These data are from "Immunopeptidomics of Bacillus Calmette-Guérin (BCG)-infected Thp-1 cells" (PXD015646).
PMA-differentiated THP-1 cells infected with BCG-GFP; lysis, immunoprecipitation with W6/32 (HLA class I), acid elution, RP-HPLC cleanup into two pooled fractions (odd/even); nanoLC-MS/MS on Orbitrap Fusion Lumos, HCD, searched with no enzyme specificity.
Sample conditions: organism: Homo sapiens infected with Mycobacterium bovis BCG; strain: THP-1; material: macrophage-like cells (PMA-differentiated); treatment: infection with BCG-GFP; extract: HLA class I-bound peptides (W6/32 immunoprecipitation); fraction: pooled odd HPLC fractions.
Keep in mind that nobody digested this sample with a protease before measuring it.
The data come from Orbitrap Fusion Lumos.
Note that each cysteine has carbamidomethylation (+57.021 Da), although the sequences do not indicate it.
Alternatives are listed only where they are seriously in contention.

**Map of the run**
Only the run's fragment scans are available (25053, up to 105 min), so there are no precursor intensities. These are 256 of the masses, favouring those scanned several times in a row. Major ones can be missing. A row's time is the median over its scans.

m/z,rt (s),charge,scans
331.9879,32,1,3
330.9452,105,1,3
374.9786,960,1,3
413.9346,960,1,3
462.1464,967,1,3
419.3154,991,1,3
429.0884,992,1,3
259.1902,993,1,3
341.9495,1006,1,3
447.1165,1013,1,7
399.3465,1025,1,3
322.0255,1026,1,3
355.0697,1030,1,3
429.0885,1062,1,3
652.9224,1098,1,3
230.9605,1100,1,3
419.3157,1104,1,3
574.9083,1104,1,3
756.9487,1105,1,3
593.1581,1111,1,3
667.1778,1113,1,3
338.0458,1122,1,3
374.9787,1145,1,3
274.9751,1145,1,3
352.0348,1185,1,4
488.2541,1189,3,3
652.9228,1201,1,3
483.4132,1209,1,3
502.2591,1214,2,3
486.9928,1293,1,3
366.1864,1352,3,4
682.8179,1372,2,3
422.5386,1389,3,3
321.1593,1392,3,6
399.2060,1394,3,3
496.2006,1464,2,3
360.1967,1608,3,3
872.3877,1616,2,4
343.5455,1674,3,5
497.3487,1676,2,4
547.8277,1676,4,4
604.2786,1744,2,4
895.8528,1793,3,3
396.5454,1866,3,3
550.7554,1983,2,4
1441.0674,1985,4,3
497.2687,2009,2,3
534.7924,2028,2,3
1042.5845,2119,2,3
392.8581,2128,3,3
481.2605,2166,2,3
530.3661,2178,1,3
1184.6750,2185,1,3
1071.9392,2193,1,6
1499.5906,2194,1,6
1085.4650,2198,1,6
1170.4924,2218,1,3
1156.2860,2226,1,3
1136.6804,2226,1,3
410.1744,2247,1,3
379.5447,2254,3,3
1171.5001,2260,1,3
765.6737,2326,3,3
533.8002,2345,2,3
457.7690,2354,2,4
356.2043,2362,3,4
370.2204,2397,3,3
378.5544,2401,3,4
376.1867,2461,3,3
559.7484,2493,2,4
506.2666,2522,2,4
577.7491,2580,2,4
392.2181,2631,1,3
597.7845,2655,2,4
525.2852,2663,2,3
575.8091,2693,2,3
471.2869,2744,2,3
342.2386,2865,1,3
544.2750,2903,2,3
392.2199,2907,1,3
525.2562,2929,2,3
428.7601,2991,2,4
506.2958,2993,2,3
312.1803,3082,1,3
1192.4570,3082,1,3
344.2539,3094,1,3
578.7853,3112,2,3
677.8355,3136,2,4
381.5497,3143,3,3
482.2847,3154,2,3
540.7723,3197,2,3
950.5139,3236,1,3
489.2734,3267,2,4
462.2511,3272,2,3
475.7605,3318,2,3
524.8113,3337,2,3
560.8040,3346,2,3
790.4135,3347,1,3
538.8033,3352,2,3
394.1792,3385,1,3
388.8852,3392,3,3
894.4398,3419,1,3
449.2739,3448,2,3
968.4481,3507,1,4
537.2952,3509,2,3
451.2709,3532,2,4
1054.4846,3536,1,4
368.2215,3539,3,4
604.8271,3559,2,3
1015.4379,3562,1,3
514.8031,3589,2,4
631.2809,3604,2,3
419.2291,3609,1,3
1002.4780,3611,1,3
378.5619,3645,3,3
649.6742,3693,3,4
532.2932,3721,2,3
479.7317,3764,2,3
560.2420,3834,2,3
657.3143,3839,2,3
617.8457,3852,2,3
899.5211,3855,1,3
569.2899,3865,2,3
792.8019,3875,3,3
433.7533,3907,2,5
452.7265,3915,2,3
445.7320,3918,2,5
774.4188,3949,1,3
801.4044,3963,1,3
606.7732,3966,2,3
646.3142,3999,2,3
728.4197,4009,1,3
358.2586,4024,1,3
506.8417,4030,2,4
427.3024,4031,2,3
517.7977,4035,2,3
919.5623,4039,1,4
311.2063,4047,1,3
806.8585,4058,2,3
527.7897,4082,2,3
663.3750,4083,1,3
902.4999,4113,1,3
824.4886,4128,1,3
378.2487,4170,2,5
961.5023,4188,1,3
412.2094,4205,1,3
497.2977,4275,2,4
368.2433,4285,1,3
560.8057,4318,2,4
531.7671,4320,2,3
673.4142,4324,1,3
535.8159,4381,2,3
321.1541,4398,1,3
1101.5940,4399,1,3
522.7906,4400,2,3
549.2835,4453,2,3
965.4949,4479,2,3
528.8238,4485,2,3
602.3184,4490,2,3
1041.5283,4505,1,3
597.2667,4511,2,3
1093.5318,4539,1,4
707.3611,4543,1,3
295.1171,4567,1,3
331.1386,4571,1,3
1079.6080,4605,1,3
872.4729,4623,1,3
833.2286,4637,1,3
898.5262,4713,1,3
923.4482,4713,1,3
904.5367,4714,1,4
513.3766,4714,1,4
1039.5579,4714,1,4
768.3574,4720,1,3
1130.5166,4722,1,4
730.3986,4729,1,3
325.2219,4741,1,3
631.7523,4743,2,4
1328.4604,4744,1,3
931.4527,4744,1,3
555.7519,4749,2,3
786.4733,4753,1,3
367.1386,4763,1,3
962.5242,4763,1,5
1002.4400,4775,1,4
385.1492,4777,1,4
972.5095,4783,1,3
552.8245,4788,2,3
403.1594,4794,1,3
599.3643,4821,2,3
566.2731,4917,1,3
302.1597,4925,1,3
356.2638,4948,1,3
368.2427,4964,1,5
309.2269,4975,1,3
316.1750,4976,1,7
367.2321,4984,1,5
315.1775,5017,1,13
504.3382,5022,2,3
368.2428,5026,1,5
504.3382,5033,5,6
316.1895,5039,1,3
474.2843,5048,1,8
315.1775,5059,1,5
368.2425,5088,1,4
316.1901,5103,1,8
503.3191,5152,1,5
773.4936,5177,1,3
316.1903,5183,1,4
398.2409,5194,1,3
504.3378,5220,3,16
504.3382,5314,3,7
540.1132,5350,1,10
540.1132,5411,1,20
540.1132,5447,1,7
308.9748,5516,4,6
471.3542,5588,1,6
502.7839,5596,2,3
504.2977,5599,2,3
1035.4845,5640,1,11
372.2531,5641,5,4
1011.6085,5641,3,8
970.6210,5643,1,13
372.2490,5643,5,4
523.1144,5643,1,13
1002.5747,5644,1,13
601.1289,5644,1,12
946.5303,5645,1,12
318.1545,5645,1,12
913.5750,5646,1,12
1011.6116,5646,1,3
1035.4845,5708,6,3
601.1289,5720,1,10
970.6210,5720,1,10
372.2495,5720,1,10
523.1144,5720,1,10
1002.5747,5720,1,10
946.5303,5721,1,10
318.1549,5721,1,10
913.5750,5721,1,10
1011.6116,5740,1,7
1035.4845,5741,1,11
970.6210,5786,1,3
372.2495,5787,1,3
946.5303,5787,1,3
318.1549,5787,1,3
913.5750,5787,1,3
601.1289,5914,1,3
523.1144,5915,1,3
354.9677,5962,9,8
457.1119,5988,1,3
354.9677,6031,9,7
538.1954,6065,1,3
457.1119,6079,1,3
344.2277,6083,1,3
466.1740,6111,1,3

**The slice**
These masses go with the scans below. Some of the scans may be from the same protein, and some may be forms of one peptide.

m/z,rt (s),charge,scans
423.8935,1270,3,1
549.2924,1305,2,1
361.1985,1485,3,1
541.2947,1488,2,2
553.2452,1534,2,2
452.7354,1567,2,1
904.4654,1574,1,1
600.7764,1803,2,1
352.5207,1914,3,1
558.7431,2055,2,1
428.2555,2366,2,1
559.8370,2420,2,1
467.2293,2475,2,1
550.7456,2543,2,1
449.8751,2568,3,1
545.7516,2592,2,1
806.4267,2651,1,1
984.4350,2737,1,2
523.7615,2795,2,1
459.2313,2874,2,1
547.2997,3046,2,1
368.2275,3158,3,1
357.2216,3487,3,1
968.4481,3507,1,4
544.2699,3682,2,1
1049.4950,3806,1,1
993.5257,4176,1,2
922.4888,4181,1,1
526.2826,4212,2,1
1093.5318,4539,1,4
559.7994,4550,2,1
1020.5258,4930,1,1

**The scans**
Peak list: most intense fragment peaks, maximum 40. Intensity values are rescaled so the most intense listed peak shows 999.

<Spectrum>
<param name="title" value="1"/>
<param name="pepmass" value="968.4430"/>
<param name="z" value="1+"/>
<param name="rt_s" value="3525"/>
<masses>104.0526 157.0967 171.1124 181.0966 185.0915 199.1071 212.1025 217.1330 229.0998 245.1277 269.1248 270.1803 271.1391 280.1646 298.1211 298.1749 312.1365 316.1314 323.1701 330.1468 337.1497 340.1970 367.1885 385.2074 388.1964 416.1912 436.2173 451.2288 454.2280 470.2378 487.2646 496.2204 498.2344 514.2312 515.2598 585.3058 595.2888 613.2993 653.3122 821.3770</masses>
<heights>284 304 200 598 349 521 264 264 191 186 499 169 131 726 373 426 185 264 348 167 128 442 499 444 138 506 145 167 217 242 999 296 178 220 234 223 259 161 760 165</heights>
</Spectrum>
Top hit: SPMPTVSSY
Confidence in the match: 0.99
Lower-ranked matches: none in contention
Source protein: Homeobox protein cut-like 1 (CUX1, P39880, Homo sapiens)
Annotated peaks:
m/z 653.3122: y6
m/z 185.0915: b2
m/z 316.1314: b3
m/z 514.2312: b5
m/z 613.2993: b6
m/z 496.2204: b5-H2O
m/z 595.2888: b6-H2O
m/z 157.0967: a2
m/z 585.3058: a6
m/z 280.1646: internal PTV-H2O
m/z 298.1749: internal PTV
m/z 312.1365: internal MPT-H2O
m/z 330.1468: internal MPT
m/z 385.2074: internal PTVS
m/z 104.0526: imm. M

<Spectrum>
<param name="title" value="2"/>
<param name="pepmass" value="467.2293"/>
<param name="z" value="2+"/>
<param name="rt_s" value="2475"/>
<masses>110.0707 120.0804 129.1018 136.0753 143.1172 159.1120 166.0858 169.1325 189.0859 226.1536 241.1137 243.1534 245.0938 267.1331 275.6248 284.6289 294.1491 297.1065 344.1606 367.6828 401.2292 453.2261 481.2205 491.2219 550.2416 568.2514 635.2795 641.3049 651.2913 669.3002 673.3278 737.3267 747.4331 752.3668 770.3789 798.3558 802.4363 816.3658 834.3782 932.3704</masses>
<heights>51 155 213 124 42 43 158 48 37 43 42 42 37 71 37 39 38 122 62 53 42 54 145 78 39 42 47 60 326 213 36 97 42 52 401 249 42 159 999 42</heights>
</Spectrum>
Top hit: VPM(+15.99)VHSTF
Confidence in the match: 0.99
Lower-ranked matches: none in contention
Source protein: Procollagen galactosyltransferase 1 (COLGALT1, Q8NBJ5, Homo sapiens) (or a close relative)
Annotated peaks:
m/z 166.0858: y1
m/z 267.1331: y2
m/z 491.2219: y4
m/z 737.3267: y6
m/z 834.3782: y7
m/z 344.1606: b3
m/z 673.3278: y6-CH4SO
m/z 770.3789: y7-CH4SO
m/z 816.3658: y7-H2O
m/z 169.1325: a2
m/z 189.0859: internal ST
m/z 245.0938: internal PM(+15.99)
m/z 481.2205: internal PM(+15.99)VH
m/z 568.2514: internal PM(+15.99)VHS
m/z 669.3002: internal PM(+15.99)VHST
m/z 110.0707: imm. H
m/z 120.0804: imm. F

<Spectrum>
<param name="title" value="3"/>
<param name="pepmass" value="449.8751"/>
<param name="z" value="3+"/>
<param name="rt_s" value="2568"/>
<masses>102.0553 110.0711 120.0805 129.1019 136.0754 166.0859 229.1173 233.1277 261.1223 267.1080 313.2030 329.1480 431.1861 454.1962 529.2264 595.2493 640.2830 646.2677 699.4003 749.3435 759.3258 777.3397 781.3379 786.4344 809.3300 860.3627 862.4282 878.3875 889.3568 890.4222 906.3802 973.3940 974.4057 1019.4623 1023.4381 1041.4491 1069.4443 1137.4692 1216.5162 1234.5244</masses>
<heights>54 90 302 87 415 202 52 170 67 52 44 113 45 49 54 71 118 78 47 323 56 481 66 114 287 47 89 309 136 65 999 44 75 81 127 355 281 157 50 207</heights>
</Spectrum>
Top hit: LPYNHQHEYF
Confidence in the match: 0.99
Lower-ranked matches: none in contention
Source protein: Acyl-CoA 6-desaturase (FADS2, O95864, Homo sapiens)
Annotated peaks:
m/z 166.0859: y1
m/z 329.1480: y2
m/z 595.2493: y4
m/z 860.3627: y6
m/z 974.4057: y7
m/z 1137.4692: y8
m/z 1234.5244: y9
m/z 890.4222: b7
m/z 1019.4623: b8
m/z 1216.5162: y9-H2O
m/z 862.4282: a7
m/z 640.2830: internal PYNHQ
m/z 777.3397: internal PYNHQH
m/z 102.0553: imm. E
m/z 110.0711: imm. H
m/z 120.0805: imm. F
m/z 136.0754: imm. Y

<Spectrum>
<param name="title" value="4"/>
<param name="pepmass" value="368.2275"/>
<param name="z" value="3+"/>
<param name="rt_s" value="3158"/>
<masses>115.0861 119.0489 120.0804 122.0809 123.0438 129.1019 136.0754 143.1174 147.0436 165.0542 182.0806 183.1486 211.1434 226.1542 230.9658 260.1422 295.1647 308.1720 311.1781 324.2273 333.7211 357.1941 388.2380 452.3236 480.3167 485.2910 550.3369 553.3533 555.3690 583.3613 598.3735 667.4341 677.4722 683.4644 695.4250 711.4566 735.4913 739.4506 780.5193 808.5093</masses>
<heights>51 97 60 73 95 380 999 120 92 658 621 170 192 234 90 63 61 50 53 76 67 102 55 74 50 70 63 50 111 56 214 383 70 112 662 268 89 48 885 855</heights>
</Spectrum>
Top hit: LPKMKPLLY
Confidence in the match: 0.98
Lower-ranked matches: none in contention
Source protein: Beta-galactosidase (GLB1, P16278, Homo sapiens)
Annotated peaks:
m/z 182.0806: y1
m/z 295.1647: y2
m/z 211.1434: b2
m/z 598.3735: b5
m/z 695.4250: b6
m/z 808.5093: b7
m/z 183.1486: a2
m/z 667.4341: a6
m/z 780.5193: a7
m/z 226.1542: internal PK
m/z 260.1422: internal KM
m/z 324.2273: internal PLL
m/z 357.1941: internal PKM
m/z 388.2380: internal KMK
m/z 452.3236: internal KPLL
m/z 485.2910: internal PKMK
m/z 136.0754: imm. Y

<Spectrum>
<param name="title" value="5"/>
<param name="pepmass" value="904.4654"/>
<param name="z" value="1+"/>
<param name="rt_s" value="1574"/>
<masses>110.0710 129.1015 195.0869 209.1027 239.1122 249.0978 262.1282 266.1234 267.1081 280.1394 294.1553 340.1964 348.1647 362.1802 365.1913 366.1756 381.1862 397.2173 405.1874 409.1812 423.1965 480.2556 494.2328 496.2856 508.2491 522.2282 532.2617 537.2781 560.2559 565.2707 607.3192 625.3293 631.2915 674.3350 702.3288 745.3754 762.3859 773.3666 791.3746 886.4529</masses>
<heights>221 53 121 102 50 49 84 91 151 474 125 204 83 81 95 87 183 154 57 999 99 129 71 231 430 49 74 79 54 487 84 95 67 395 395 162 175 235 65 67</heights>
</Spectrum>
Top hit: AAHEVGHAL
Confidence in the match: 0.99
Lower-ranked matches: none in contention
Source protein: Matrix metalloproteinase-19 (MMP19, Q99542, Homo sapiens)
Annotated peaks:
m/z 340.1964: y3
m/z 397.2173: y4
m/z 496.2856: y5
m/z 625.3293: y6
m/z 762.3859: y7
m/z 280.1394: b3
m/z 409.1812: b4
m/z 508.2491: b5
m/z 565.2707: b6
m/z 702.3288: b7
m/z 773.3666: b8
m/z 607.3192: y6-H2O
m/z 381.1862: a4
m/z 480.2556: a5
m/z 537.2781: a6
m/z 674.3350: a7
m/z 745.3754: a8
m/z 886.4529: precursor-H2O
m/z 195.0869: internal GH
m/z 209.1027: internal AH
m/z 239.1122: internal HE-CO
m/z 249.0978: internal HE-H2O
m/z 266.1234: internal GHA
m/z 267.1081: internal HE
m/z 294.1553: internal VGH
m/z 348.1647: internal HEV-H2O
m/z 365.1913: internal VGHA
m/z 366.1756: internal HEV
m/z 423.1965: internal HEVG
m/z 110.0710: imm. H

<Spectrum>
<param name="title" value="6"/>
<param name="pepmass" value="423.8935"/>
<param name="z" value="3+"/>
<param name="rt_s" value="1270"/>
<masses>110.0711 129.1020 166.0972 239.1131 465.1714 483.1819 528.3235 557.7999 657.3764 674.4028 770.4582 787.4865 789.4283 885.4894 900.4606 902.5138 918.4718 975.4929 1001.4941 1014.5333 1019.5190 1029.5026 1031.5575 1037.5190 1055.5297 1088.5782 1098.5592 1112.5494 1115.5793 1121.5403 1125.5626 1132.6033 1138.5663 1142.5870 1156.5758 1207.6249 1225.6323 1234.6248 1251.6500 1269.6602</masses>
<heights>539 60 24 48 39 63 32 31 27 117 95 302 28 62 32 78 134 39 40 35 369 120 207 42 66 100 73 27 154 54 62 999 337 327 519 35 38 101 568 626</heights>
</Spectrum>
Top hit: HTEDNKRRTL
Confidence in the match: 0.99
Lower-ranked matches: none in contention
Source protein: Nuclear transcription factor Y subunit gamma (NFYC, Q13952, Homo sapiens)
Annotated peaks:
m/z 787.4865: y6
m/z 902.5138: y7
m/z 1031.5575: y8
m/z 1132.6033: y9
m/z 239.1131: b2
m/z 483.1819: b4
m/z 1037.5190: b8
m/z 1138.5663: b9
m/z 528.3235: y4-NH3
m/z 770.4582: y6-NH3
m/z 885.4894: y7-NH3
m/z 1014.5333: y8-NH3
m/z 1115.5793: y9-NH3
m/z 557.7999: y9-H2O++
m/z 465.1714: b4-H2O
m/z 1019.5190: b8-H2O
m/z 1121.5403: b9-NH3
m/z 1269.6602: precursor
m/z 110.0711: imm. H

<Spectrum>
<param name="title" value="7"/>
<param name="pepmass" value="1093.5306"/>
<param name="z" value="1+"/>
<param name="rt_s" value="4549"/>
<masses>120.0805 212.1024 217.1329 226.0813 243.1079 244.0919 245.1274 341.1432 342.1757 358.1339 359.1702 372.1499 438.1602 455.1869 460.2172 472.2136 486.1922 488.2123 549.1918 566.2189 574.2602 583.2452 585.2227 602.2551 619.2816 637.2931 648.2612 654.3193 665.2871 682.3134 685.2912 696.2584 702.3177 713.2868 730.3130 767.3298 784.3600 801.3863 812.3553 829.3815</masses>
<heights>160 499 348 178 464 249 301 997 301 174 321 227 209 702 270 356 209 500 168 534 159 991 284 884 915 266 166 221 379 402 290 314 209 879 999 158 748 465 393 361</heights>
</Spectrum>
Top hit: FPNENQVVF
Confidence in the match: 0.99
Lower-ranked matches: none in contention
Source protein: Endoplasmic reticulum resident protein 44 (ERP44, Q9BS26, Homo sapiens)
Annotated peaks:
m/z 245.1274: b2
m/z 359.1702: b3
m/z 488.2123: b4
m/z 602.2551: b5
m/z 730.3130: b6
m/z 829.3815: b7
m/z 585.2227: b5-NH3
m/z 713.2868: b6-NH3
m/z 812.3553: b7-NH3
m/z 217.1329: a2
m/z 460.2172: a4
m/z 574.2602: a5
m/z 702.3177: a6
m/z 801.3863: a7
m/z 341.1432: internal PNE
m/z 342.1757: internal NQV
m/z 358.1339: internal NEN
m/z 372.1499: internal ENQ
m/z 455.1869: internal PNEN
m/z 486.1922: internal NENQ
m/z 583.2452: internal PNENQ
m/z 682.3134: internal PNENQV
m/z 120.0805: imm. F

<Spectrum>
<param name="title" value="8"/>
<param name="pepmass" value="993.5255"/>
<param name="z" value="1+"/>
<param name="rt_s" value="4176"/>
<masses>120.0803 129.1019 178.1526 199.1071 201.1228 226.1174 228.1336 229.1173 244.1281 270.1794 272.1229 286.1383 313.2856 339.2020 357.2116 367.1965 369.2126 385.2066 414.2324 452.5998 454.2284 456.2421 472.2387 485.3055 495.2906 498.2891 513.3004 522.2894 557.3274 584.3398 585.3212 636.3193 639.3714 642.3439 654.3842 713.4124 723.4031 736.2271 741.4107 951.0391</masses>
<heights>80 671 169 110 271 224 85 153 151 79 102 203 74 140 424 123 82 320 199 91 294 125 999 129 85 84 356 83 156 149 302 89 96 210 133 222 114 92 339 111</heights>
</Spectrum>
Top hit: DLKDLGVAY
Confidence in the match: 0.99
Lower-ranked matches: none in contention
Source protein: Probable helicase senataxin (SETX, Q7Z333, Homo sapiens)
Annotated peaks:
m/z 522.2894: y5
m/z 229.1173: b2
m/z 357.2116: b3
m/z 472.2387: b4
m/z 585.3212: b5
m/z 642.3439: b6
m/z 741.4107: b7
m/z 454.2284: b4-H2O
m/z 723.4031: b7-H2O
m/z 201.1228: a2
m/z 557.3274: a5
m/z 713.4124: a7
m/z 228.1336: internal GVA
m/z 244.1281: internal KD
m/z 270.1794: internal LGV
m/z 286.1383: internal DLG
m/z 385.2066: internal DLGV
m/z 414.2324: internal KDLG

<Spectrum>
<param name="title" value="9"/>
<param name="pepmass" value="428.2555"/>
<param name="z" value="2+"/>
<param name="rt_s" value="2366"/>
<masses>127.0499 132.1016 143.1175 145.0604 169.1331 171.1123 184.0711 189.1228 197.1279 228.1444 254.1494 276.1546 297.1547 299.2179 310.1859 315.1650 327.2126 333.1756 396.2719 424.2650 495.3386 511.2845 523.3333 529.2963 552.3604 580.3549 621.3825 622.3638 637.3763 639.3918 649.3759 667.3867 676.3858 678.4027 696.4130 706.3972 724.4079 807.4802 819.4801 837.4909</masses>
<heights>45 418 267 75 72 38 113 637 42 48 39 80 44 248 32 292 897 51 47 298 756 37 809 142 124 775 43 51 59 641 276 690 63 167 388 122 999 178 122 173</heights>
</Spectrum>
Top hit: RAVPVGSGL
Confidence in the match: 0.99
Lower-ranked matches: none in contention
Source protein: tRNA dimethylallyltransferase (TRIT1, Q9H3H1, Homo sapiens)
Annotated peaks:
m/z 132.1016: y1
m/z 189.1228: y2
m/z 276.1546: y3
m/z 333.1756: y4
m/z 529.2963: y6
m/z 228.1444: b2
m/z 327.2126: b3
m/z 424.2650: b4
m/z 523.3333: b5
m/z 580.3549: b6
m/z 667.3867: b7
m/z 724.4079: b8
m/z 171.1123: y2-H2O
m/z 315.1650: y4-H2O
m/z 511.2845: y6-H2O
m/z 310.1859: b3-NH3
m/z 649.3759: b7-H2O
m/z 706.3972: b8-H2O
m/z 299.2179: a3
m/z 396.2719: a4
m/z 495.3386: a5
m/z 552.3604: a6
m/z 639.3918: a7
m/z 696.4130: a8
m/z 127.0499: internal GS-H2O
m/z 145.0604: internal GS
m/z 169.1331: internal VP-CO
m/z 197.1279: internal VP
m/z 254.1494: internal PVG

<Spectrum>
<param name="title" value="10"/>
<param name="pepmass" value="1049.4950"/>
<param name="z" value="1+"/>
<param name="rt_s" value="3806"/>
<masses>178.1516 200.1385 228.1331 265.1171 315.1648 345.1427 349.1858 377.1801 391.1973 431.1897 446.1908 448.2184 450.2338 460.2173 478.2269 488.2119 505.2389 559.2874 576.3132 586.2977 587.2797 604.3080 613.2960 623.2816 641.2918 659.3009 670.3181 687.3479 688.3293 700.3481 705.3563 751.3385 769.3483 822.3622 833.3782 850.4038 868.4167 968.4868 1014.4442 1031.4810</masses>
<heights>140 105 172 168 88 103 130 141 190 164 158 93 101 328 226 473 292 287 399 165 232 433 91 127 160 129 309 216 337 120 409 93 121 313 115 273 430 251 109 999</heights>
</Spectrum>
Top hit: QVYGGVTYY
Confidence in the match: 0.99
Lower-ranked matches: none in contention
Source protein: Protein CASC3 (CASC3, O15234, Homo sapiens)
Annotated peaks:
m/z 345.1427: y2
m/z 446.1908: y3
m/z 659.3009: y6
m/z 822.3622: y7
m/z 228.1331: b2
m/z 391.1973: b3
m/z 448.2184: b4
m/z 505.2389: b5
m/z 604.3080: b6
m/z 705.3563: b7
m/z 868.4167: b8
m/z 641.2918: y6-H2O
m/z 431.1897: b4-NH3
m/z 488.2119: b5-NH3
m/z 586.2977: b6-H2O
m/z 587.2797: b6-NH3
m/z 687.3479: b7-H2O
m/z 688.3293: b7-NH3
m/z 850.4038: b8-H2O
m/z 200.1385: a2
m/z 576.3132: a6
m/z 1031.4810: precursor-H2O
m/z 265.1171: internal TY
m/z 315.1648: internal GGVT
m/z 377.1801: internal VYGG

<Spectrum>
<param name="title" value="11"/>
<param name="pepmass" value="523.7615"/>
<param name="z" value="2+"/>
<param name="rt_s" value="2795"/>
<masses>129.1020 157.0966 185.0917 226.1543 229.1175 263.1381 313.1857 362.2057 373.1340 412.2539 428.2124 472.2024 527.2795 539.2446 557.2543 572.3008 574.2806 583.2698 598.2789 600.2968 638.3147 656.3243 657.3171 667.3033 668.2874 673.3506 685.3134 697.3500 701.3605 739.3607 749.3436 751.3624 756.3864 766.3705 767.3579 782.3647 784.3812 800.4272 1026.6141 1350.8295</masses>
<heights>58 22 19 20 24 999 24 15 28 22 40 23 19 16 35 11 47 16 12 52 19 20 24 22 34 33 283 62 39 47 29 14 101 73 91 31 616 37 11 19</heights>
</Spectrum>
Top hit: SPKDEQVPF
Confidence in the match: 0.99
Lower-ranked matches: none in contention
Source protein: Tumor necrosis factor receptor superfamily member 1B (TNFRSF1B, P20333, Homo sapiens)
Annotated peaks:
m/z 263.1381: y2
m/z 362.2057: y3
m/z 185.0917: b2
m/z 313.1857: b3
m/z 428.2124: b4
m/z 557.2543: b5
m/z 685.3134: b6
m/z 784.3812: b7
m/z 539.2446: b5-H2O
m/z 667.3033: b6-H2O
m/z 668.2874: b6-NH3
m/z 766.3705: b7-H2O
m/z 767.3579: b7-NH3
m/z 157.0966: a2
m/z 657.3171: a6
m/z 756.3864: a7
m/z 226.1543: internal PK
m/z 373.1340: internal DEQ
m/z 472.2024: internal DEQV
m/z 598.2789: internal PKDEQ
m/z 697.3500: internal PKDEQV

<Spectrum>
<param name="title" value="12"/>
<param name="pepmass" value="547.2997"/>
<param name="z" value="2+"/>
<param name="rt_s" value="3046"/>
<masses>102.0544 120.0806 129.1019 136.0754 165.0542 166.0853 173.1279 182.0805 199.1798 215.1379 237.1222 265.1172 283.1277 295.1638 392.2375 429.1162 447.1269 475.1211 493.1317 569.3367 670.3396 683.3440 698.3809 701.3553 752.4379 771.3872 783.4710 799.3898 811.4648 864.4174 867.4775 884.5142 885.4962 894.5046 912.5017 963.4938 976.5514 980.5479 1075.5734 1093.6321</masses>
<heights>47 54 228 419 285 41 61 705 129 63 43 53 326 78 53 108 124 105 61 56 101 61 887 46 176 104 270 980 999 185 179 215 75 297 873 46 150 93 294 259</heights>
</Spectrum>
Top hit: ILRGEELTY
Confidence in the match: 0.99
Lower-ranked matches: none in contention
Source protein: Histone-lysine N-methyltransferase 2B (KMT2B, Q9UMN6, Homo sapiens)
Annotated peaks:
m/z 182.0805: y1
m/z 283.1277: y2
m/z 569.3367: b5
m/z 698.3809: b6
m/z 811.4648: b7
m/z 265.1172: y2-H2O
m/z 894.5046: b8-H2O
m/z 199.1798: a2
m/z 783.4710: a7
m/z 215.1379: internal LT
m/z 102.0544: imm. E
m/z 136.0754: imm. Y

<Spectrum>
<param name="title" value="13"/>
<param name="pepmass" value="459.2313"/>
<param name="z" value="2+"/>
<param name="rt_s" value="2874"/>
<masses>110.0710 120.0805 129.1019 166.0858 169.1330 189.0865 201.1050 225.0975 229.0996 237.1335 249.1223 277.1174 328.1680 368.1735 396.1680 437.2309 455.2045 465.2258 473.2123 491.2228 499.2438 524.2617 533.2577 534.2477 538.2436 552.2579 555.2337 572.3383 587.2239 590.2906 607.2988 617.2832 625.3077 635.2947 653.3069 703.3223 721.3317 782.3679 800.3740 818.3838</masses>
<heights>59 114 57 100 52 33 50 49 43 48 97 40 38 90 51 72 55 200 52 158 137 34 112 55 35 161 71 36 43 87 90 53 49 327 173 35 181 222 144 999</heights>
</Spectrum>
Against scan 2, the neutral mass is about 16.00 Da lighter. The peaks in common include that scan's y1 and y4. Moved by the same mass: that scan's b3 to 328.1680, y6 to 721.3317, y7 to 818.3838.
Top hit: VPMVHSTF
Confidence in the match: 0.99
Lower-ranked matches: none in contention
Source protein: Procollagen galactosyltransferase 1 (COLGALT1, Q8NBJ5, Homo sapiens) (or a close relative)
Annotated peaks:
m/z 166.0858: y1
m/z 491.2228: y4
m/z 590.2906: y5
m/z 721.3317: y6
m/z 818.3838: y7
m/z 328.1680: b3
m/z 249.1223: y2-H2O
m/z 473.2123: y4-H2O
m/z 703.3223: y6-H2O
m/z 800.3740: y7-H2O
m/z 169.1330: a2
m/z 189.0865: internal ST
m/z 201.1050: internal PM-CO
m/z 225.0975: internal HS
m/z 229.0996: internal PM
m/z 237.1335: internal VH
m/z 368.1735: internal MVH
m/z 455.2045: internal MVHS
m/z 465.2258: internal PMVH
m/z 552.2579: internal PMVHS
m/z 653.3069: internal PMVHST
m/z 110.0710: imm. H
m/z 120.0805: imm. F

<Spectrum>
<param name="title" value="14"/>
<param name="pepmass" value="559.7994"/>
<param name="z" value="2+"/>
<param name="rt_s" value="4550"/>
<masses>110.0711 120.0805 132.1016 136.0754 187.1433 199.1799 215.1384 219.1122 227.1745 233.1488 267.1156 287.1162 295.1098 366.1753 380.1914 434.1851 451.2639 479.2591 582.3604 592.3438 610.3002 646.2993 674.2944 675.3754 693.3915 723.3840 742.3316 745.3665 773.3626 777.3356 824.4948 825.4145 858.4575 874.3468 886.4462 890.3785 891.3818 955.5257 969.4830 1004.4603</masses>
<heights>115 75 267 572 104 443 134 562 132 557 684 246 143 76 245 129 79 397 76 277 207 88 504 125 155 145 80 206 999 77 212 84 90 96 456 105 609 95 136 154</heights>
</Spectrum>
Top hit: YMLEHVITL
Confidence in the match: 0.99
Lower-ranked matches: none in contention
Source protein: Kinetochore-associated protein 1 (KNTC1, P50748, Homo sapiens)
Annotated peaks:
m/z 132.1016: y1
m/z 233.1488: y2
m/z 582.3604: y5
m/z 955.5257: y8
m/z 295.1098: b2
m/z 674.2944: b5
m/z 773.3626: b6
m/z 886.4462: b7
m/z 215.1384: y2-H2O
m/z 693.3915: y6-H2O
m/z 969.4830: b8-H2O
m/z 267.1156: a2
m/z 646.2993: a5
m/z 745.3665: a6
m/z 858.4575: a7
m/z 366.1753: internal EHV
m/z 380.1914: internal LEH
m/z 451.2639: internal HVIT
m/z 479.2591: internal LEHV
m/z 110.0711: imm. H
m/z 136.0754: imm. Y

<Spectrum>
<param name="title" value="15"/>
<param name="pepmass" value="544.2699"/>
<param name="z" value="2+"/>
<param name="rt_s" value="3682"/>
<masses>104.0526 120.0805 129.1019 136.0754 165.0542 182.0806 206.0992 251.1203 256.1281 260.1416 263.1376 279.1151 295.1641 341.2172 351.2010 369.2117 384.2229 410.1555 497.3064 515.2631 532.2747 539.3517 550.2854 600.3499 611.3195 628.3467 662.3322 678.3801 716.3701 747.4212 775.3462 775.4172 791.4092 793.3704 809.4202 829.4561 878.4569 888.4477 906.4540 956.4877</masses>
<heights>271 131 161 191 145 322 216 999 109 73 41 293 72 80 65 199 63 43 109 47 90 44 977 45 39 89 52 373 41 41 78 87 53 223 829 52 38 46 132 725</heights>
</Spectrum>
Top hit: MFMKPGTLY
Confidence in the match: 0.99
Lower-ranked matches: none in contention
Source protein: DNA-3-methyladenine glycosylase (MPG, P29372, Homo sapiens)
Annotated peaks:
m/z 182.0806: y1
m/z 295.1641: y2
m/z 550.2854: y5
m/z 678.3801: y6
m/z 809.4202: y7
m/z 956.4877: y8
m/z 279.1151: b2
m/z 410.1555: b3
m/z 793.3704: b7
m/z 906.4540: b8
m/z 532.2747: y5-H2O
m/z 791.4092: y7-H2O
m/z 888.4477: b8-H2O
m/z 251.1203: a2
m/z 878.4569: a8
m/z 256.1281: internal PGT
m/z 260.1416: internal MK
m/z 369.2117: internal PGTL
m/z 384.2229: internal KPGT
m/z 104.0526: imm. M
m/z 120.0805: imm. F
m/z 136.0754: imm. Y

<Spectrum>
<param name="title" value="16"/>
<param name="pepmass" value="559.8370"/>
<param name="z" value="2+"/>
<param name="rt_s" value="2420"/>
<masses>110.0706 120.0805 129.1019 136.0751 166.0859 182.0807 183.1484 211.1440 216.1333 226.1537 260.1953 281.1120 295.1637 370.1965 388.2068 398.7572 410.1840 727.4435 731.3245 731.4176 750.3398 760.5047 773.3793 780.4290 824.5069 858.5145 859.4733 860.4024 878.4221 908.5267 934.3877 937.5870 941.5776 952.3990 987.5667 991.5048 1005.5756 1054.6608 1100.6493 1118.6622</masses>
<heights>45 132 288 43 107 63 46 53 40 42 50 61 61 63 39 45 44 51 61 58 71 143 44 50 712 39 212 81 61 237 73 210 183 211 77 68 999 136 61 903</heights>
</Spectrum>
Relative to scan 4, this peptide measures about 16.00 Da heavier. The peaks in common include that scan's b2, y1 and y2. Shifted by that mass: scan 4's b7 to 824.5069.
Top hit: LPKM(+15.99)KPLLY
Confidence in the match: 0.99
Lower-ranked matches: none in contention
Source protein: Beta-galactosidase (GLB1, P16278, Homo sapiens)
Annotated peaks:
m/z 182.0807: y1
m/z 295.1637: y2
m/z 780.4290: y6
m/z 908.5267: y7
m/z 1005.5756: y8
m/z 211.1440: b2
m/z 824.5069: b7
m/z 937.5870: b8
m/z 941.5776: y8-CH4SO
m/z 760.5047: b7-CH4SO
m/z 183.1484: a2
m/z 1118.6622: precursor
m/z 226.1537: internal PK
m/z 136.0751: imm. Y

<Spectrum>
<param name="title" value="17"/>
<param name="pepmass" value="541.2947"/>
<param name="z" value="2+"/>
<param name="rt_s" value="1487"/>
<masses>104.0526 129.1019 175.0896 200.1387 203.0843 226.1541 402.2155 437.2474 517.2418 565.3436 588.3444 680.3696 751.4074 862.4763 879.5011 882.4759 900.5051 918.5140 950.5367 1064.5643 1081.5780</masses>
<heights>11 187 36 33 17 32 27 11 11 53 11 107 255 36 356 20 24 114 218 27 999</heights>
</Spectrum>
Top hit: MAKADKVRY
Confidence in the match: 0.99
Lower-ranked matches: none in contention
Source protein: High mobility group protein B3 (HMGB3, O15347, Homo sapiens)
Annotated peaks:
m/z 437.2474: y3
m/z 565.3436: y4
m/z 680.3696: y5
m/z 751.4074: y6
m/z 879.5011: y7
m/z 950.5367: y8
m/z 203.0843: b2
m/z 402.2155: b4
m/z 517.2418: b5
m/z 900.5051: b8
m/z 862.4763: y7-NH3
m/z 175.0896: a2
m/z 1081.5780: precursor
m/z 200.1387: internal AK
m/z 104.0526: imm. M

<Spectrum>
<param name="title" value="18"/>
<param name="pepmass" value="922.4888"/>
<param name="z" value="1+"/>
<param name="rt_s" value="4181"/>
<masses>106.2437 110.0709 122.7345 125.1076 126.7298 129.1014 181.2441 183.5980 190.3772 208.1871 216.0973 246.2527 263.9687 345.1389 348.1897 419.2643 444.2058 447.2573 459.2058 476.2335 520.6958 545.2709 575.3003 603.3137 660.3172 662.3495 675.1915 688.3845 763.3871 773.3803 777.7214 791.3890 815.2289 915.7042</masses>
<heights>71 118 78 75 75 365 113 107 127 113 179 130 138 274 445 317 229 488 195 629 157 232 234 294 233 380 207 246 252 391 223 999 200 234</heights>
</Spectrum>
Top hit: YALVSQEL
Confidence in the match: 0.95
Lower-ranked matches: none in contention
Source protein: E3 ubiquitin-protein ligase TRIP12 (TRIP12, Q14669, Homo sapiens)
Annotated peaks:
m/z 476.2335: y4
m/z 575.3003: y5
m/z 688.3845: y6
m/z 348.1897: b3
m/z 447.2573: b4
m/z 662.3495: b6
m/z 791.3890: b7
m/z 459.2058: y4-NH3
m/z 773.3803: b7-H2O
m/z 419.2643: a4
m/z 216.0973: internal SQ
m/z 345.1389: internal SQE
m/z 444.2058: internal VSQE

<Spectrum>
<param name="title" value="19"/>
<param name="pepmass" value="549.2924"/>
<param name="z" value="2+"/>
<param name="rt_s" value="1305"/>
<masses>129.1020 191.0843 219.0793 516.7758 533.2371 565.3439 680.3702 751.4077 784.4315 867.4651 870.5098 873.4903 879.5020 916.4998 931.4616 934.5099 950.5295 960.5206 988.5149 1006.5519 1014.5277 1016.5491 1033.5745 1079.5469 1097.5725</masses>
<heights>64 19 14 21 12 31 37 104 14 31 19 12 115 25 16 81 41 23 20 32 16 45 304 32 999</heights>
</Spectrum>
Compared with scan 17, the neutral mass is about 16.00 Da heavier. Recurring here: that scan's y4, y5, y6 and y7. Shifted by that mass: scan 17's b2 to 219.0793, b5 to 533.2371, b8 to 916.4998.
Top hit: M(+15.99)AKADKVRY
Confidence in the match: 0.99
Lower-ranked matches: none in contention
Source protein: High mobility group protein B3 (HMGB3, O15347, Homo sapiens)
Annotated peaks:
m/z 565.3439: y4
m/z 680.3702: y5
m/z 751.4077: y6
m/z 879.5020: y7
m/z 219.0793: b2
m/z 533.2371: b5
m/z 916.4998: b8
m/z 191.0843: a2
m/z 1097.5725: precursor

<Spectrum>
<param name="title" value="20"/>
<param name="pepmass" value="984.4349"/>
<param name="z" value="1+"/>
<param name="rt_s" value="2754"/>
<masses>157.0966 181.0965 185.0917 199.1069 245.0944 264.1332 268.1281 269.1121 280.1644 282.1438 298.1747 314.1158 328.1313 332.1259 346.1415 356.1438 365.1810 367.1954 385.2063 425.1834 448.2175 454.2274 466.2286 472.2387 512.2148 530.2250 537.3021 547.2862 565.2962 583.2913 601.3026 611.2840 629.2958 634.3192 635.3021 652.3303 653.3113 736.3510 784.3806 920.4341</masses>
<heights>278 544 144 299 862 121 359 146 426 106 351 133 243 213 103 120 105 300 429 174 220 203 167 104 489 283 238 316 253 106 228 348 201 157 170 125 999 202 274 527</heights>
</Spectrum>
Compared with scan 1, the neutral mass is about 15.99 Da heavier. Shared peaks include that scan's b2 and y6. Moved by the same mass: that scan's b3 to 332.1259, b5 to 530.2250, b6 to 629.2958.
Top hit: SPM(+15.99)PTVSSY
Confidence in the match: 0.99
Lower-ranked matches: none in contention
Source protein: Homeobox protein cut-like 1 (CUX1, P39880, Homo sapiens)
Annotated peaks:
m/z 269.1121: y2
m/z 356.1438: y3
m/z 653.3113: y6
m/z 185.0917: b2
m/z 332.1259: b3
m/z 530.2250: b5
m/z 629.2958: b6
m/z 635.3021: y6-H2O
m/z 736.3510: y7-CH4SO
m/z 268.1281: b3-CH4SO
m/z 365.1810: b4-CH4SO
m/z 466.2286: b5-CH4SO
m/z 512.2148: b5-H2O
m/z 565.2962: b6-CH4SO
m/z 611.2840: b6-H2O
m/z 652.3303: b7-CH4SO
m/z 157.0966: a2
m/z 601.3026: a6
m/z 920.4341: precursor-CH4SO
m/z 280.1644: internal PTV-H2O
m/z 298.1747: internal PTV
m/z 328.1313: internal M(+15.99)PT-H2O
m/z 346.1415: internal M(+15.99)PT
m/z 385.2063: internal PTVS
m/z 472.2387: internal PTVSS

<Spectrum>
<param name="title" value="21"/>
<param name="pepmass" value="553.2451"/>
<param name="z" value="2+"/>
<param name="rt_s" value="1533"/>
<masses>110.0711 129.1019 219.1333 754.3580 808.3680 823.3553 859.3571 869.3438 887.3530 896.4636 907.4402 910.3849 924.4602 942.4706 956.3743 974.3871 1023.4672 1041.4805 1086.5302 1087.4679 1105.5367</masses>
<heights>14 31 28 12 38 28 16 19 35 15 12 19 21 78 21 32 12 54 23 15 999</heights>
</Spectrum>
Top hit: HM(+15.99)KEDTESL
Confidence in the match: 0.90
Lower-ranked matches: none in contention
Source protein: Endoplasmic reticulum resident protein 44 (ERP44, Q9BS26, Homo sapiens)
Annotated peaks:
m/z 219.1333: y2
m/z 887.3530: b7
m/z 974.3871: b8
m/z 823.3553: b7-CH4SO
m/z 869.3438: b7-H2O
m/z 910.3849: b8-CH4SO
m/z 956.3743: b8-H2O
m/z 859.3571: a7
m/z 110.0711: imm. H

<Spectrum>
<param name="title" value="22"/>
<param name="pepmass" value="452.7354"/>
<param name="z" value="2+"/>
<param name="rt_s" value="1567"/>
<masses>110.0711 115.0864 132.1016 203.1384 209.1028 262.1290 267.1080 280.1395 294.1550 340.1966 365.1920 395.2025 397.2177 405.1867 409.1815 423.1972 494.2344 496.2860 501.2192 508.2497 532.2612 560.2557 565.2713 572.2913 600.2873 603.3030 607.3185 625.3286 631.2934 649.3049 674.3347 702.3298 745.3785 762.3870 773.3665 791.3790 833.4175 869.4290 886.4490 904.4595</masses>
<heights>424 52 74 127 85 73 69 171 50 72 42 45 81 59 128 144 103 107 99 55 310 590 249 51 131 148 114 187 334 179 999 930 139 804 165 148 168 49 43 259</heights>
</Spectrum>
The same neutral mass as scan 5, in a different charge state and at about the same time. The peaks in common include that scan's b6, b7, b8, y3, y4, y5, y6 and y7.
Top hit: AAHEVGHAL
Confidence in the match: 0.99
Lower-ranked matches: none in contention
Source protein: Matrix metalloproteinase-19 (MMP19, Q99542, Homo sapiens)
Annotated peaks:
m/z 132.1016: y1
m/z 203.1384: y2
m/z 340.1966: y3
m/z 397.2177: y4
m/z 496.2860: y5
m/z 625.3286: y6
m/z 762.3870: y7
m/z 833.4175: y8
m/z 280.1395: b3
m/z 409.1815: b4
m/z 508.2497: b5
m/z 565.2713: b6
m/z 702.3298: b7
m/z 773.3665: b8
m/z 607.3185: y6-H2O
m/z 262.1290: b3-H2O
m/z 115.0864: a2
m/z 674.3347: a7
m/z 904.4595: precursor
m/z 209.1028: internal AH
m/z 267.1080: internal HE
m/z 294.1550: internal VGH
m/z 365.1920: internal VGHA
m/z 423.1972: internal HEVG
m/z 110.0711: imm. H

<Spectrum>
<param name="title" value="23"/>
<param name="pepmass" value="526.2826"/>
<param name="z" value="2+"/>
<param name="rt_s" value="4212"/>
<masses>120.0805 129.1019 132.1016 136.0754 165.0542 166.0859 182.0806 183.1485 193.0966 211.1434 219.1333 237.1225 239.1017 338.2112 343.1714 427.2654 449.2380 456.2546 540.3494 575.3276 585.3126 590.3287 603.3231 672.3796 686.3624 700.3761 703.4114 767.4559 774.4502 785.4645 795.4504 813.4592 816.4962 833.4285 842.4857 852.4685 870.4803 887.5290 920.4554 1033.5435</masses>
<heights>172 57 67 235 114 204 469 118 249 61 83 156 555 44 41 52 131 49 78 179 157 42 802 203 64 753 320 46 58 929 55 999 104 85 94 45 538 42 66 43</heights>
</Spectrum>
Top hit: EGRLFPIGY
Confidence in the match: 0.99
Lower-ranked matches: none in contention
Source protein: Histone-lysine N-methyltransferase 2B (KMT2B, Q9UMN6, Homo sapiens)
Annotated peaks:
m/z 182.0806: y1
m/z 239.1017: y2
m/z 449.2380: y4
m/z 343.1714: b3
m/z 456.2546: b4
m/z 603.3231: b5
m/z 700.3761: b6
m/z 813.4592: b7
m/z 870.4803: b8
m/z 585.3126: b5-H2O
m/z 795.4504: b7-H2O
m/z 852.4685: b8-H2O
m/z 575.3276: a5
m/z 672.3796: a6
m/z 785.4645: a7
m/z 842.4857: a8
m/z 183.1485: internal PI-CO
m/z 211.1434: internal PI
m/z 120.0805: imm. F
m/z 136.0754: imm. Y

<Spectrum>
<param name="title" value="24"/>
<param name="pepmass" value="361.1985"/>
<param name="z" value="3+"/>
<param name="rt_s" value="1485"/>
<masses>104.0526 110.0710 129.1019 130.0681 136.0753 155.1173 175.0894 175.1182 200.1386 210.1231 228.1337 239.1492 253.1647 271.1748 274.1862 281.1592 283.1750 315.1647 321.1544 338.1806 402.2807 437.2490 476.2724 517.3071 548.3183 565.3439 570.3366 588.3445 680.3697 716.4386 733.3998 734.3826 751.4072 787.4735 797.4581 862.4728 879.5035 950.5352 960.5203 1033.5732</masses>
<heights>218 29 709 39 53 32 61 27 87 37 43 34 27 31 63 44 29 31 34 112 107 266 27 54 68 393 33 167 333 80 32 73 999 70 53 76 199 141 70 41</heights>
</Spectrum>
The same neutral mass as scan 17, in a different charge state and at about the same time. Shared peaks include scan 17's y3, y4, y5, y6, y7 and y8.
Top hit: MAKADKVRY
Confidence in the match: 0.99
Lower-ranked matches: none in contention
Source protein: High mobility group protein B3 (HMGB3, O15347, Homo sapiens)
Annotated peaks:
m/z 338.1806: y2
m/z 437.2490: y3
m/z 565.3439: y4
m/z 283.1750: y4++
m/z 680.3697: y5
m/z 751.4072: y6
m/z 879.5035: y7
m/z 950.5352: y8
m/z 321.1544: y2-NH3
m/z 548.3183: y4-NH3
m/z 733.3998: y6-H2O
m/z 734.3826: y6-NH3
m/z 862.4728: y7-NH3
m/z 175.0894: a2
m/z 200.1386: internal AK
m/z 271.1748: internal AKA
m/z 315.1647: internal KAD
m/z 104.0526: imm. M
m/z 136.0753: imm. Y

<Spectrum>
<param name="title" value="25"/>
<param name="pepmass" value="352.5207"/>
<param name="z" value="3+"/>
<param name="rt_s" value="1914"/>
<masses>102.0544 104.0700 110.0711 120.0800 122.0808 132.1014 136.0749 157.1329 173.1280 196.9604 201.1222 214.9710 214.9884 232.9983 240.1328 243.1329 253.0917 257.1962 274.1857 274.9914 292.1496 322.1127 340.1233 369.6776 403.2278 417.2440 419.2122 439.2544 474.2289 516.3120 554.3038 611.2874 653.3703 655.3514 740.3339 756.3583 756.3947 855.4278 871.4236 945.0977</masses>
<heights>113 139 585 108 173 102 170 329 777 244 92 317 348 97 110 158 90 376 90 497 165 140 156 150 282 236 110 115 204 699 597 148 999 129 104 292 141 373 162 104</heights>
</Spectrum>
Top hit: TVSDHIERV
Confidence in the match: 0.99
Lower-ranked matches: none in contention
Source protein: Phosphorylase b kinase regulatory subunit beta (PHKB, Q93100, Homo sapiens)
Annotated peaks:
m/z 274.1857: y2
m/z 403.2278: y3
m/z 516.3120: y4
m/z 653.3703: y5
m/z 855.4278: y7
m/z 201.1222: b2
m/z 419.2122: y7-H2O++
m/z 173.1280: a2
m/z 322.1127: internal SDH-H2O
m/z 340.1233: internal SDH
m/z 102.0544: imm. E
m/z 110.0711: imm. H

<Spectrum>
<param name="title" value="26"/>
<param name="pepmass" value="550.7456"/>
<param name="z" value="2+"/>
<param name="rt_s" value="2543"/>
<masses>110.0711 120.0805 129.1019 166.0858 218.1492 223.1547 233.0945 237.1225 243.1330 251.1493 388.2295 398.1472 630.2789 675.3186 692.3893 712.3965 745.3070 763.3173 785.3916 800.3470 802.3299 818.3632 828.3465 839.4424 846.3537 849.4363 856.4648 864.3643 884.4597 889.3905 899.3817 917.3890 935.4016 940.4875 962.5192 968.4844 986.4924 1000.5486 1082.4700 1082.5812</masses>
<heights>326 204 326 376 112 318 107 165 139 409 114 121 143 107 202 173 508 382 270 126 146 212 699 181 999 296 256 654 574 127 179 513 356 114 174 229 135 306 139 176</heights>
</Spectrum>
Top hit: EMHLHDTAF
Confidence in the match: 0.99
Lower-ranked matches: none in contention
Source protein: Choline/ethanolaminephosphotransferase 1 (CEPT1, Q9Y6K0, Homo sapiens)
Annotated peaks:
m/z 166.0858: y1
m/z 237.1225: y2
m/z 398.1472: b3
m/z 763.3173: b6
m/z 864.3643: b7
m/z 935.4016: b8
m/z 630.2789: b5-H2O
m/z 745.3070: b6-H2O
m/z 846.3537: b7-H2O
m/z 917.3890: b8-H2O
m/z 233.0945: a2
m/z 110.0711: imm. H
m/z 120.0805: imm. F
Likely also present: HLMTKVEEL [z=2] - b2 251.1493, b7 839.4424, y7 849.4363, y8 962.5192, b8 968.4844

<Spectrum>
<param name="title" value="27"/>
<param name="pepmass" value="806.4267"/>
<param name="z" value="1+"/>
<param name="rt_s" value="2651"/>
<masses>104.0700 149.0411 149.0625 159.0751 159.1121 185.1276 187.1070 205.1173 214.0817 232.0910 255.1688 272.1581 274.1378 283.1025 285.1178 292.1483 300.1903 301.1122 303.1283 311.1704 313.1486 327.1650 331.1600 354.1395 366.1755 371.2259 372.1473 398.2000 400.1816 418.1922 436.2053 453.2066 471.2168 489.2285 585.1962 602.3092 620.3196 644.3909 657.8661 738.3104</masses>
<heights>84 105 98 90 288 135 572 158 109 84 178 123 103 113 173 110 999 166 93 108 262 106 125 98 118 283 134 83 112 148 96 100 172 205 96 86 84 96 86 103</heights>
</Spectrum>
Top hit: SVIASGSSV
Confidence in the match: 0.98
Lower-ranked matches: none in contention
Source protein: Histone-arginine methyltransferase CARM1 (CARM1, Q86X55, Homo sapiens)
Annotated peaks:
m/z 205.1173: y2
m/z 292.1483: y3
m/z 436.2053: y5
m/z 620.3196: y7
m/z 187.1070: b2
m/z 300.1903: b3
m/z 371.2259: b4
m/z 602.3092: b7
m/z 274.1378: y3-H2O
m/z 331.1600: y4-H2O
m/z 418.1922: y5-H2O
m/z 489.2285: y6-H2O
m/z 159.1121: a2
m/z 159.0751: internal AS
m/z 185.1276: internal IA
m/z 214.0817: internal SGS-H2O
m/z 232.0910: internal SGS
m/z 272.1581: internal IAS
m/z 303.1283: internal ASGS

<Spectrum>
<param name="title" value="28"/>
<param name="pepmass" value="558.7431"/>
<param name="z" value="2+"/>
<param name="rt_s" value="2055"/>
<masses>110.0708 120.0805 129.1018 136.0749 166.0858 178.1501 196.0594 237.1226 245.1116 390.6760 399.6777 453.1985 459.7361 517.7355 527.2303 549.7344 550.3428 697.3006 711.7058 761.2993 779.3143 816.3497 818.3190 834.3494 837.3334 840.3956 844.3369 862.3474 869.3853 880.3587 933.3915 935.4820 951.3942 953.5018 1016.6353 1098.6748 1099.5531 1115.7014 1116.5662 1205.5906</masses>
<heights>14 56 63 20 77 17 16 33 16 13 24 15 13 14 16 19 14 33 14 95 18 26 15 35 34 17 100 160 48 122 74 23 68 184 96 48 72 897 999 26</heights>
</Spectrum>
Compared with scan 26, the neutral mass is about 16.00 Da heavier. Recurring here: scan 26's y1 and y2. Shifted by that mass: scan 26's b6 to 779.3143, b7 to 880.3587, b8 to 951.3942.
Top hit: EM(+15.99)HLHDTAF
Confidence in the match: 0.99
Lower-ranked matches: none in contention
Source protein: Choline/ethanolaminephosphotransferase 1 (CEPT1, Q9Y6K0, Homo sapiens)
Annotated peaks:
m/z 166.0858: y1
m/z 237.1226: y2
m/z 453.1985: y4
m/z 840.3956: y7
m/z 527.2303: b4
m/z 779.3143: b6
m/z 880.3587: b7
m/z 951.3942: b8
m/z 761.2993: b6-H2O
m/z 862.3474: b7-H2O
m/z 933.3915: b8-H2O
m/z 549.7344: precursor-H2O++
m/z 110.0708: imm. H
m/z 120.0805: imm. F

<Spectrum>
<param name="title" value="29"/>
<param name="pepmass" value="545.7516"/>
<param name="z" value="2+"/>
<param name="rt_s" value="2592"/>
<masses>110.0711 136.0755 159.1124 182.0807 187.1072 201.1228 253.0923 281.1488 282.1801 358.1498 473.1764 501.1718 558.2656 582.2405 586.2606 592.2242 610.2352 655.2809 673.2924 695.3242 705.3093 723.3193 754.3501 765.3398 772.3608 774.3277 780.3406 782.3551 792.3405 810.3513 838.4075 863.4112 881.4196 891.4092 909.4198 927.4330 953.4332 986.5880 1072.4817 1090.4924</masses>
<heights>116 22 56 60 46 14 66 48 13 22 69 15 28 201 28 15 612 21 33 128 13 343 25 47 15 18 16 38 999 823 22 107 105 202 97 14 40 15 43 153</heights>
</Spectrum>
Top hit: HDYGHLSVY
Confidence in the match: 0.99
Lower-ranked matches: none in contention
Source protein: Acyl-CoA 6-desaturase (FADS2, O95864, Homo sapiens)
Annotated peaks:
m/z 182.0807: y1
m/z 281.1488: y2
m/z 838.4075: y7
m/z 953.4332: y8
m/z 253.0923: b2
m/z 473.1764: b4
m/z 610.2352: b5
m/z 723.3193: b6
m/z 810.3513: b7
m/z 909.4198: b8
m/z 592.2242: b5-H2O
m/z 705.3093: b6-H2O
m/z 792.3405: b7-H2O
m/z 891.4092: b8-H2O
m/z 582.2405: a5
m/z 695.3242: a6
m/z 782.3551: a7
m/z 881.4196: a8
m/z 1090.4924: precursor
m/z 159.1124: internal SV-CO
m/z 187.1072: internal SV
m/z 201.1228: internal LS
m/z 358.1498: internal YGH
m/z 110.0711: imm. H
m/z 136.0755: imm. Y

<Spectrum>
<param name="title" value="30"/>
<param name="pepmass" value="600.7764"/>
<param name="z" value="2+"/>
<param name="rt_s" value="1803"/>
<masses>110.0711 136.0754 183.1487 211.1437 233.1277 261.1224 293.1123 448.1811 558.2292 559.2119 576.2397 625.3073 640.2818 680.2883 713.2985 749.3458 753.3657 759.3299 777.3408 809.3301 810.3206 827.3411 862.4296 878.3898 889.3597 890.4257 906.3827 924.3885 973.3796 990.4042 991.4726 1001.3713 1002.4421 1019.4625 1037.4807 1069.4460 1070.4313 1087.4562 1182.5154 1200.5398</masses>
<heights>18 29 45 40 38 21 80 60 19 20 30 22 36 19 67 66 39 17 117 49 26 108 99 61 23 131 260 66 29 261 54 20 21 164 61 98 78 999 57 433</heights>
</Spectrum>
Against scan 3, the neutral mass is about 147.07 Da lighter. Recurring here: that scan's b7 and b8. Moved by the same mass: that scan's y4 to 448.1811 (y3 here), y6 to 713.2985 (y5 here), y7 to 827.3411 (y6 here), y8 to 990.4042 (y7 here), y9 to 1087.4562 (y8 here).
Top hit: LPYNHQHEY
Confidence in the match: 0.99
Lower-ranked matches: none in contention
Source protein: Acyl-CoA 6-desaturase (FADS2, O95864, Homo sapiens)
Annotated peaks:
m/z 448.1811: y3
m/z 576.2397: y4
m/z 713.2985: y5
m/z 827.3411: y6
m/z 990.4042: y7
m/z 1087.4562: y8
m/z 211.1437: b2
m/z 625.3073: b5
m/z 753.3657: b6
m/z 890.4257: b7
m/z 1019.4625: b8
m/z 293.1123: y2-H2O
m/z 558.2292: y4-H2O
m/z 559.2119: y4-NH3
m/z 809.3301: y6-H2O
m/z 810.3206: y6-NH3
m/z 973.3796: y7-NH3
m/z 1069.4460: y8-H2O
m/z 1070.4313: y8-NH3
m/z 1002.4421: b8-NH3
m/z 183.1487: a2
m/z 862.4296: a7
m/z 991.4726: a8
m/z 1200.5398: precursor
m/z 233.1277: internal PY-CO
m/z 261.1224: internal PY
m/z 640.2818: internal PYNHQ
m/z 777.3408: internal PYNHQH
m/z 110.0711: imm. H
m/z 136.0754: imm. Y

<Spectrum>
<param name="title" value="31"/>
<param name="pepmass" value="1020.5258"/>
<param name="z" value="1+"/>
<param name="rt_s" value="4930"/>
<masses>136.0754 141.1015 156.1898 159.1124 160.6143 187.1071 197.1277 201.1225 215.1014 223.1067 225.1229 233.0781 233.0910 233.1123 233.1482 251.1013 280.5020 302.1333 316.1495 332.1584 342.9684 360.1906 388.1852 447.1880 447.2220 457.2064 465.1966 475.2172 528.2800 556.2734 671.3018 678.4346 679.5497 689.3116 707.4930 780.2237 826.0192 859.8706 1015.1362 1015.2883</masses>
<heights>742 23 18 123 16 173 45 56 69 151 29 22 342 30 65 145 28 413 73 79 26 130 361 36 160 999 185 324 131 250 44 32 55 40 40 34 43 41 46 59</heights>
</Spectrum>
Top hit: (-17.03)-QLYSVDVTL
Confidence in the match: 0.99
Lower-ranked matches: none in contention
Source protein: Zinc finger protein RFP (TRIM27, P14373, Homo sapiens)
Annotated peaks:
m/z 233.1482: y2
m/z 225.1229: b2
m/z 388.1852: b3
m/z 475.2172: b4
m/z 689.3116: b6
m/z 457.2064: b4-H2O
m/z 556.2734: b5-H2O
m/z 671.3018: b6-H2O
m/z 197.1277: a2
m/z 360.1906: a3
m/z 447.2220: a4
m/z 159.1124: internal SV-CO
m/z 187.1071: internal SV
m/z 201.1225: internal VT
m/z 215.1014: internal VD
m/z 223.1067: internal YS-CO
m/z 233.0910: internal YS-H2O
m/z 251.1013: internal YS
m/z 302.1333: internal SVD
m/z 316.1495: internal DVT
m/z 465.1966: internal YSVD
m/z 136.0754: imm. Y

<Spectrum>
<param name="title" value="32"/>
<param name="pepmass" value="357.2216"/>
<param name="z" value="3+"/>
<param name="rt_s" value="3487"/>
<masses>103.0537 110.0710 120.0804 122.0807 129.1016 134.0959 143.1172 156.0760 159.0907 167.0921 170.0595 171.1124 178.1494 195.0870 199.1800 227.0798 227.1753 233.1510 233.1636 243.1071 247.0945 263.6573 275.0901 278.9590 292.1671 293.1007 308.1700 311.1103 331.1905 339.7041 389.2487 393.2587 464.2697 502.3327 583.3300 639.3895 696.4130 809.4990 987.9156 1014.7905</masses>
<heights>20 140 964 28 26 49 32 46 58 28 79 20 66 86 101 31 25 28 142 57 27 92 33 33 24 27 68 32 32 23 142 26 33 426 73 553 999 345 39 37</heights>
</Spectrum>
Top hit: FILGHLRTL
Confidence in the match: 0.90
Lower-ranked matches: LFILGHLRT (confidence 0.10)
More than one peptide fits the precursor and some of the fragments.
Source protein: Probable helicase senataxin (SETX, Q7Z333, Homo sapiens)
Annotated peaks (top candidate):
m/z 233.1510: y2
m/z 389.2487: y3
m/z 502.3327: y4
m/z 639.3895: y5
m/z 696.4130: y6
m/z 809.4990: y7
m/z 339.7041: y6-H2O++
m/z 233.1636: a2
m/z 143.1172: internal LG-CO
m/z 167.0921: internal GH-CO
m/z 171.1124: internal LG
m/z 195.0870: internal GH
m/z 199.1800: internal IL-CO
m/z 227.1753: internal IL
m/z 308.1700: internal LGH
m/z 464.2697: internal GHLR
m/z 110.0710: imm. H
m/z 120.0804: imm. F

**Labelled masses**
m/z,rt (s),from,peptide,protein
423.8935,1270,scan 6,HTEDNKRRTL,NFYC
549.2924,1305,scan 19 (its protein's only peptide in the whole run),M(+15.99)AKADKVRY,HMGB3 (rests on one peptide)
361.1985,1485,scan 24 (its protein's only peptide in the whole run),MAKADKVRY,HMGB3 (rests on one peptide)
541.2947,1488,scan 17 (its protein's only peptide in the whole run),MAKADKVRY,HMGB3 (rests on one peptide)
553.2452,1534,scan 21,HM(+15.99)KEDTESL,ERP44
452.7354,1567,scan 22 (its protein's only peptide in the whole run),AAHEVGHAL,MMP19 (rests on one peptide)
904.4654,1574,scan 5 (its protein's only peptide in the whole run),AAHEVGHAL,MMP19 (rests on one peptide)
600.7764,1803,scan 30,LPYNHQHEY,FADS2
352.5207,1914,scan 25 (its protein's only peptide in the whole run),TVSDHIERV,PHKB (rests on one peptide)
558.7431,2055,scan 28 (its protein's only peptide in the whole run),EM(+15.99)HLHDTAF,CEPT1 (rests on one peptide)
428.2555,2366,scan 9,RAVPVGSGL,TRIT1
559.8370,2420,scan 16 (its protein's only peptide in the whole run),LPKM(+15.99)KPLLY,GLB1 (rests on one peptide)
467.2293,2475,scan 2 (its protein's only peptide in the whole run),VPM(+15.99)VHSTF,COLGALT1 (or a close relative) (rests on one peptide)
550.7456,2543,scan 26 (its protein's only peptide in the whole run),EMHLHDTAF,CEPT1 (rests on one peptide)
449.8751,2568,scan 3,LPYNHQHEYF,FADS2
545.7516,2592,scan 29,HDYGHLSVY,FADS2
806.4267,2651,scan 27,SVIASGSSV,CARM1
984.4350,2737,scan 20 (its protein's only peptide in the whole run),SPM(+15.99)PTVSSY,CUX1 (rests on one peptide)
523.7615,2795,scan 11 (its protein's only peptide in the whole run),SPKDEQVPF,TNFRSF1B (rests on one peptide)
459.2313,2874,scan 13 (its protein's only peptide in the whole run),VPMVHSTF,COLGALT1 (or a close relative) (rests on one peptide)
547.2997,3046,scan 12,ILRGEELTY,KMT2B
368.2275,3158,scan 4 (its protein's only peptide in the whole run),LPKMKPLLY,GLB1 (rests on one peptide)
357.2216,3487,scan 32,FILGHLRTL,SETX
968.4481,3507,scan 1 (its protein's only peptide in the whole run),SPMPTVSSY,CUX1 (rests on one peptide)
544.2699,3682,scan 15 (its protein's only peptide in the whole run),MFMKPGTLY,MPG (rests on one peptide)
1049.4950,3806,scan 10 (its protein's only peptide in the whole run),QVYGGVTYY,CASC3 (rests on one peptide)
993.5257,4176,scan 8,DLKDLGVAY,SETX
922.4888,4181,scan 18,YALVSQEL,TRIP12
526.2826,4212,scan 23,EGRLFPIGY,KMT2B
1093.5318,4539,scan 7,FPNENQVVF,ERP44
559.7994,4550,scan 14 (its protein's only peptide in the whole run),YMLEHVITL,KNTC1 (rests on one peptide)
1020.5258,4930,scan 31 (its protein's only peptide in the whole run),(-17.03)-QLYSVDVTL,TRIM27 (rests on one peptide)

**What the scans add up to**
- Scans 3, 29 and 30: 3 peptides of Acyl-CoA 6-desaturase (FADS2, O95864, Homo sapiens). These scans cover residues 180-188 and 257-266 of its 444 residues.
- Scans 7 and 21: 2 peptides of Endoplasmic reticulum resident protein 44 (ERP44, Q9BS26, Homo sapiens). These scans cover residues 79-87 and 268-276 of its 406 residues.
- Scans 8 and 32: 2 peptides of Probable helicase senataxin (SETX, Q7Z333, Homo sapiens). These scans cover residues 420-428 and 2420-2428 of its 2677 residues.
- Scans 12 and 23: 2 peptides of Histone-lysine N-methyltransferase 2B (KMT2B, Q9UMN6, Homo sapiens). These scans cover residues 1750-1758 and 2680-2688 of its 2715 residues.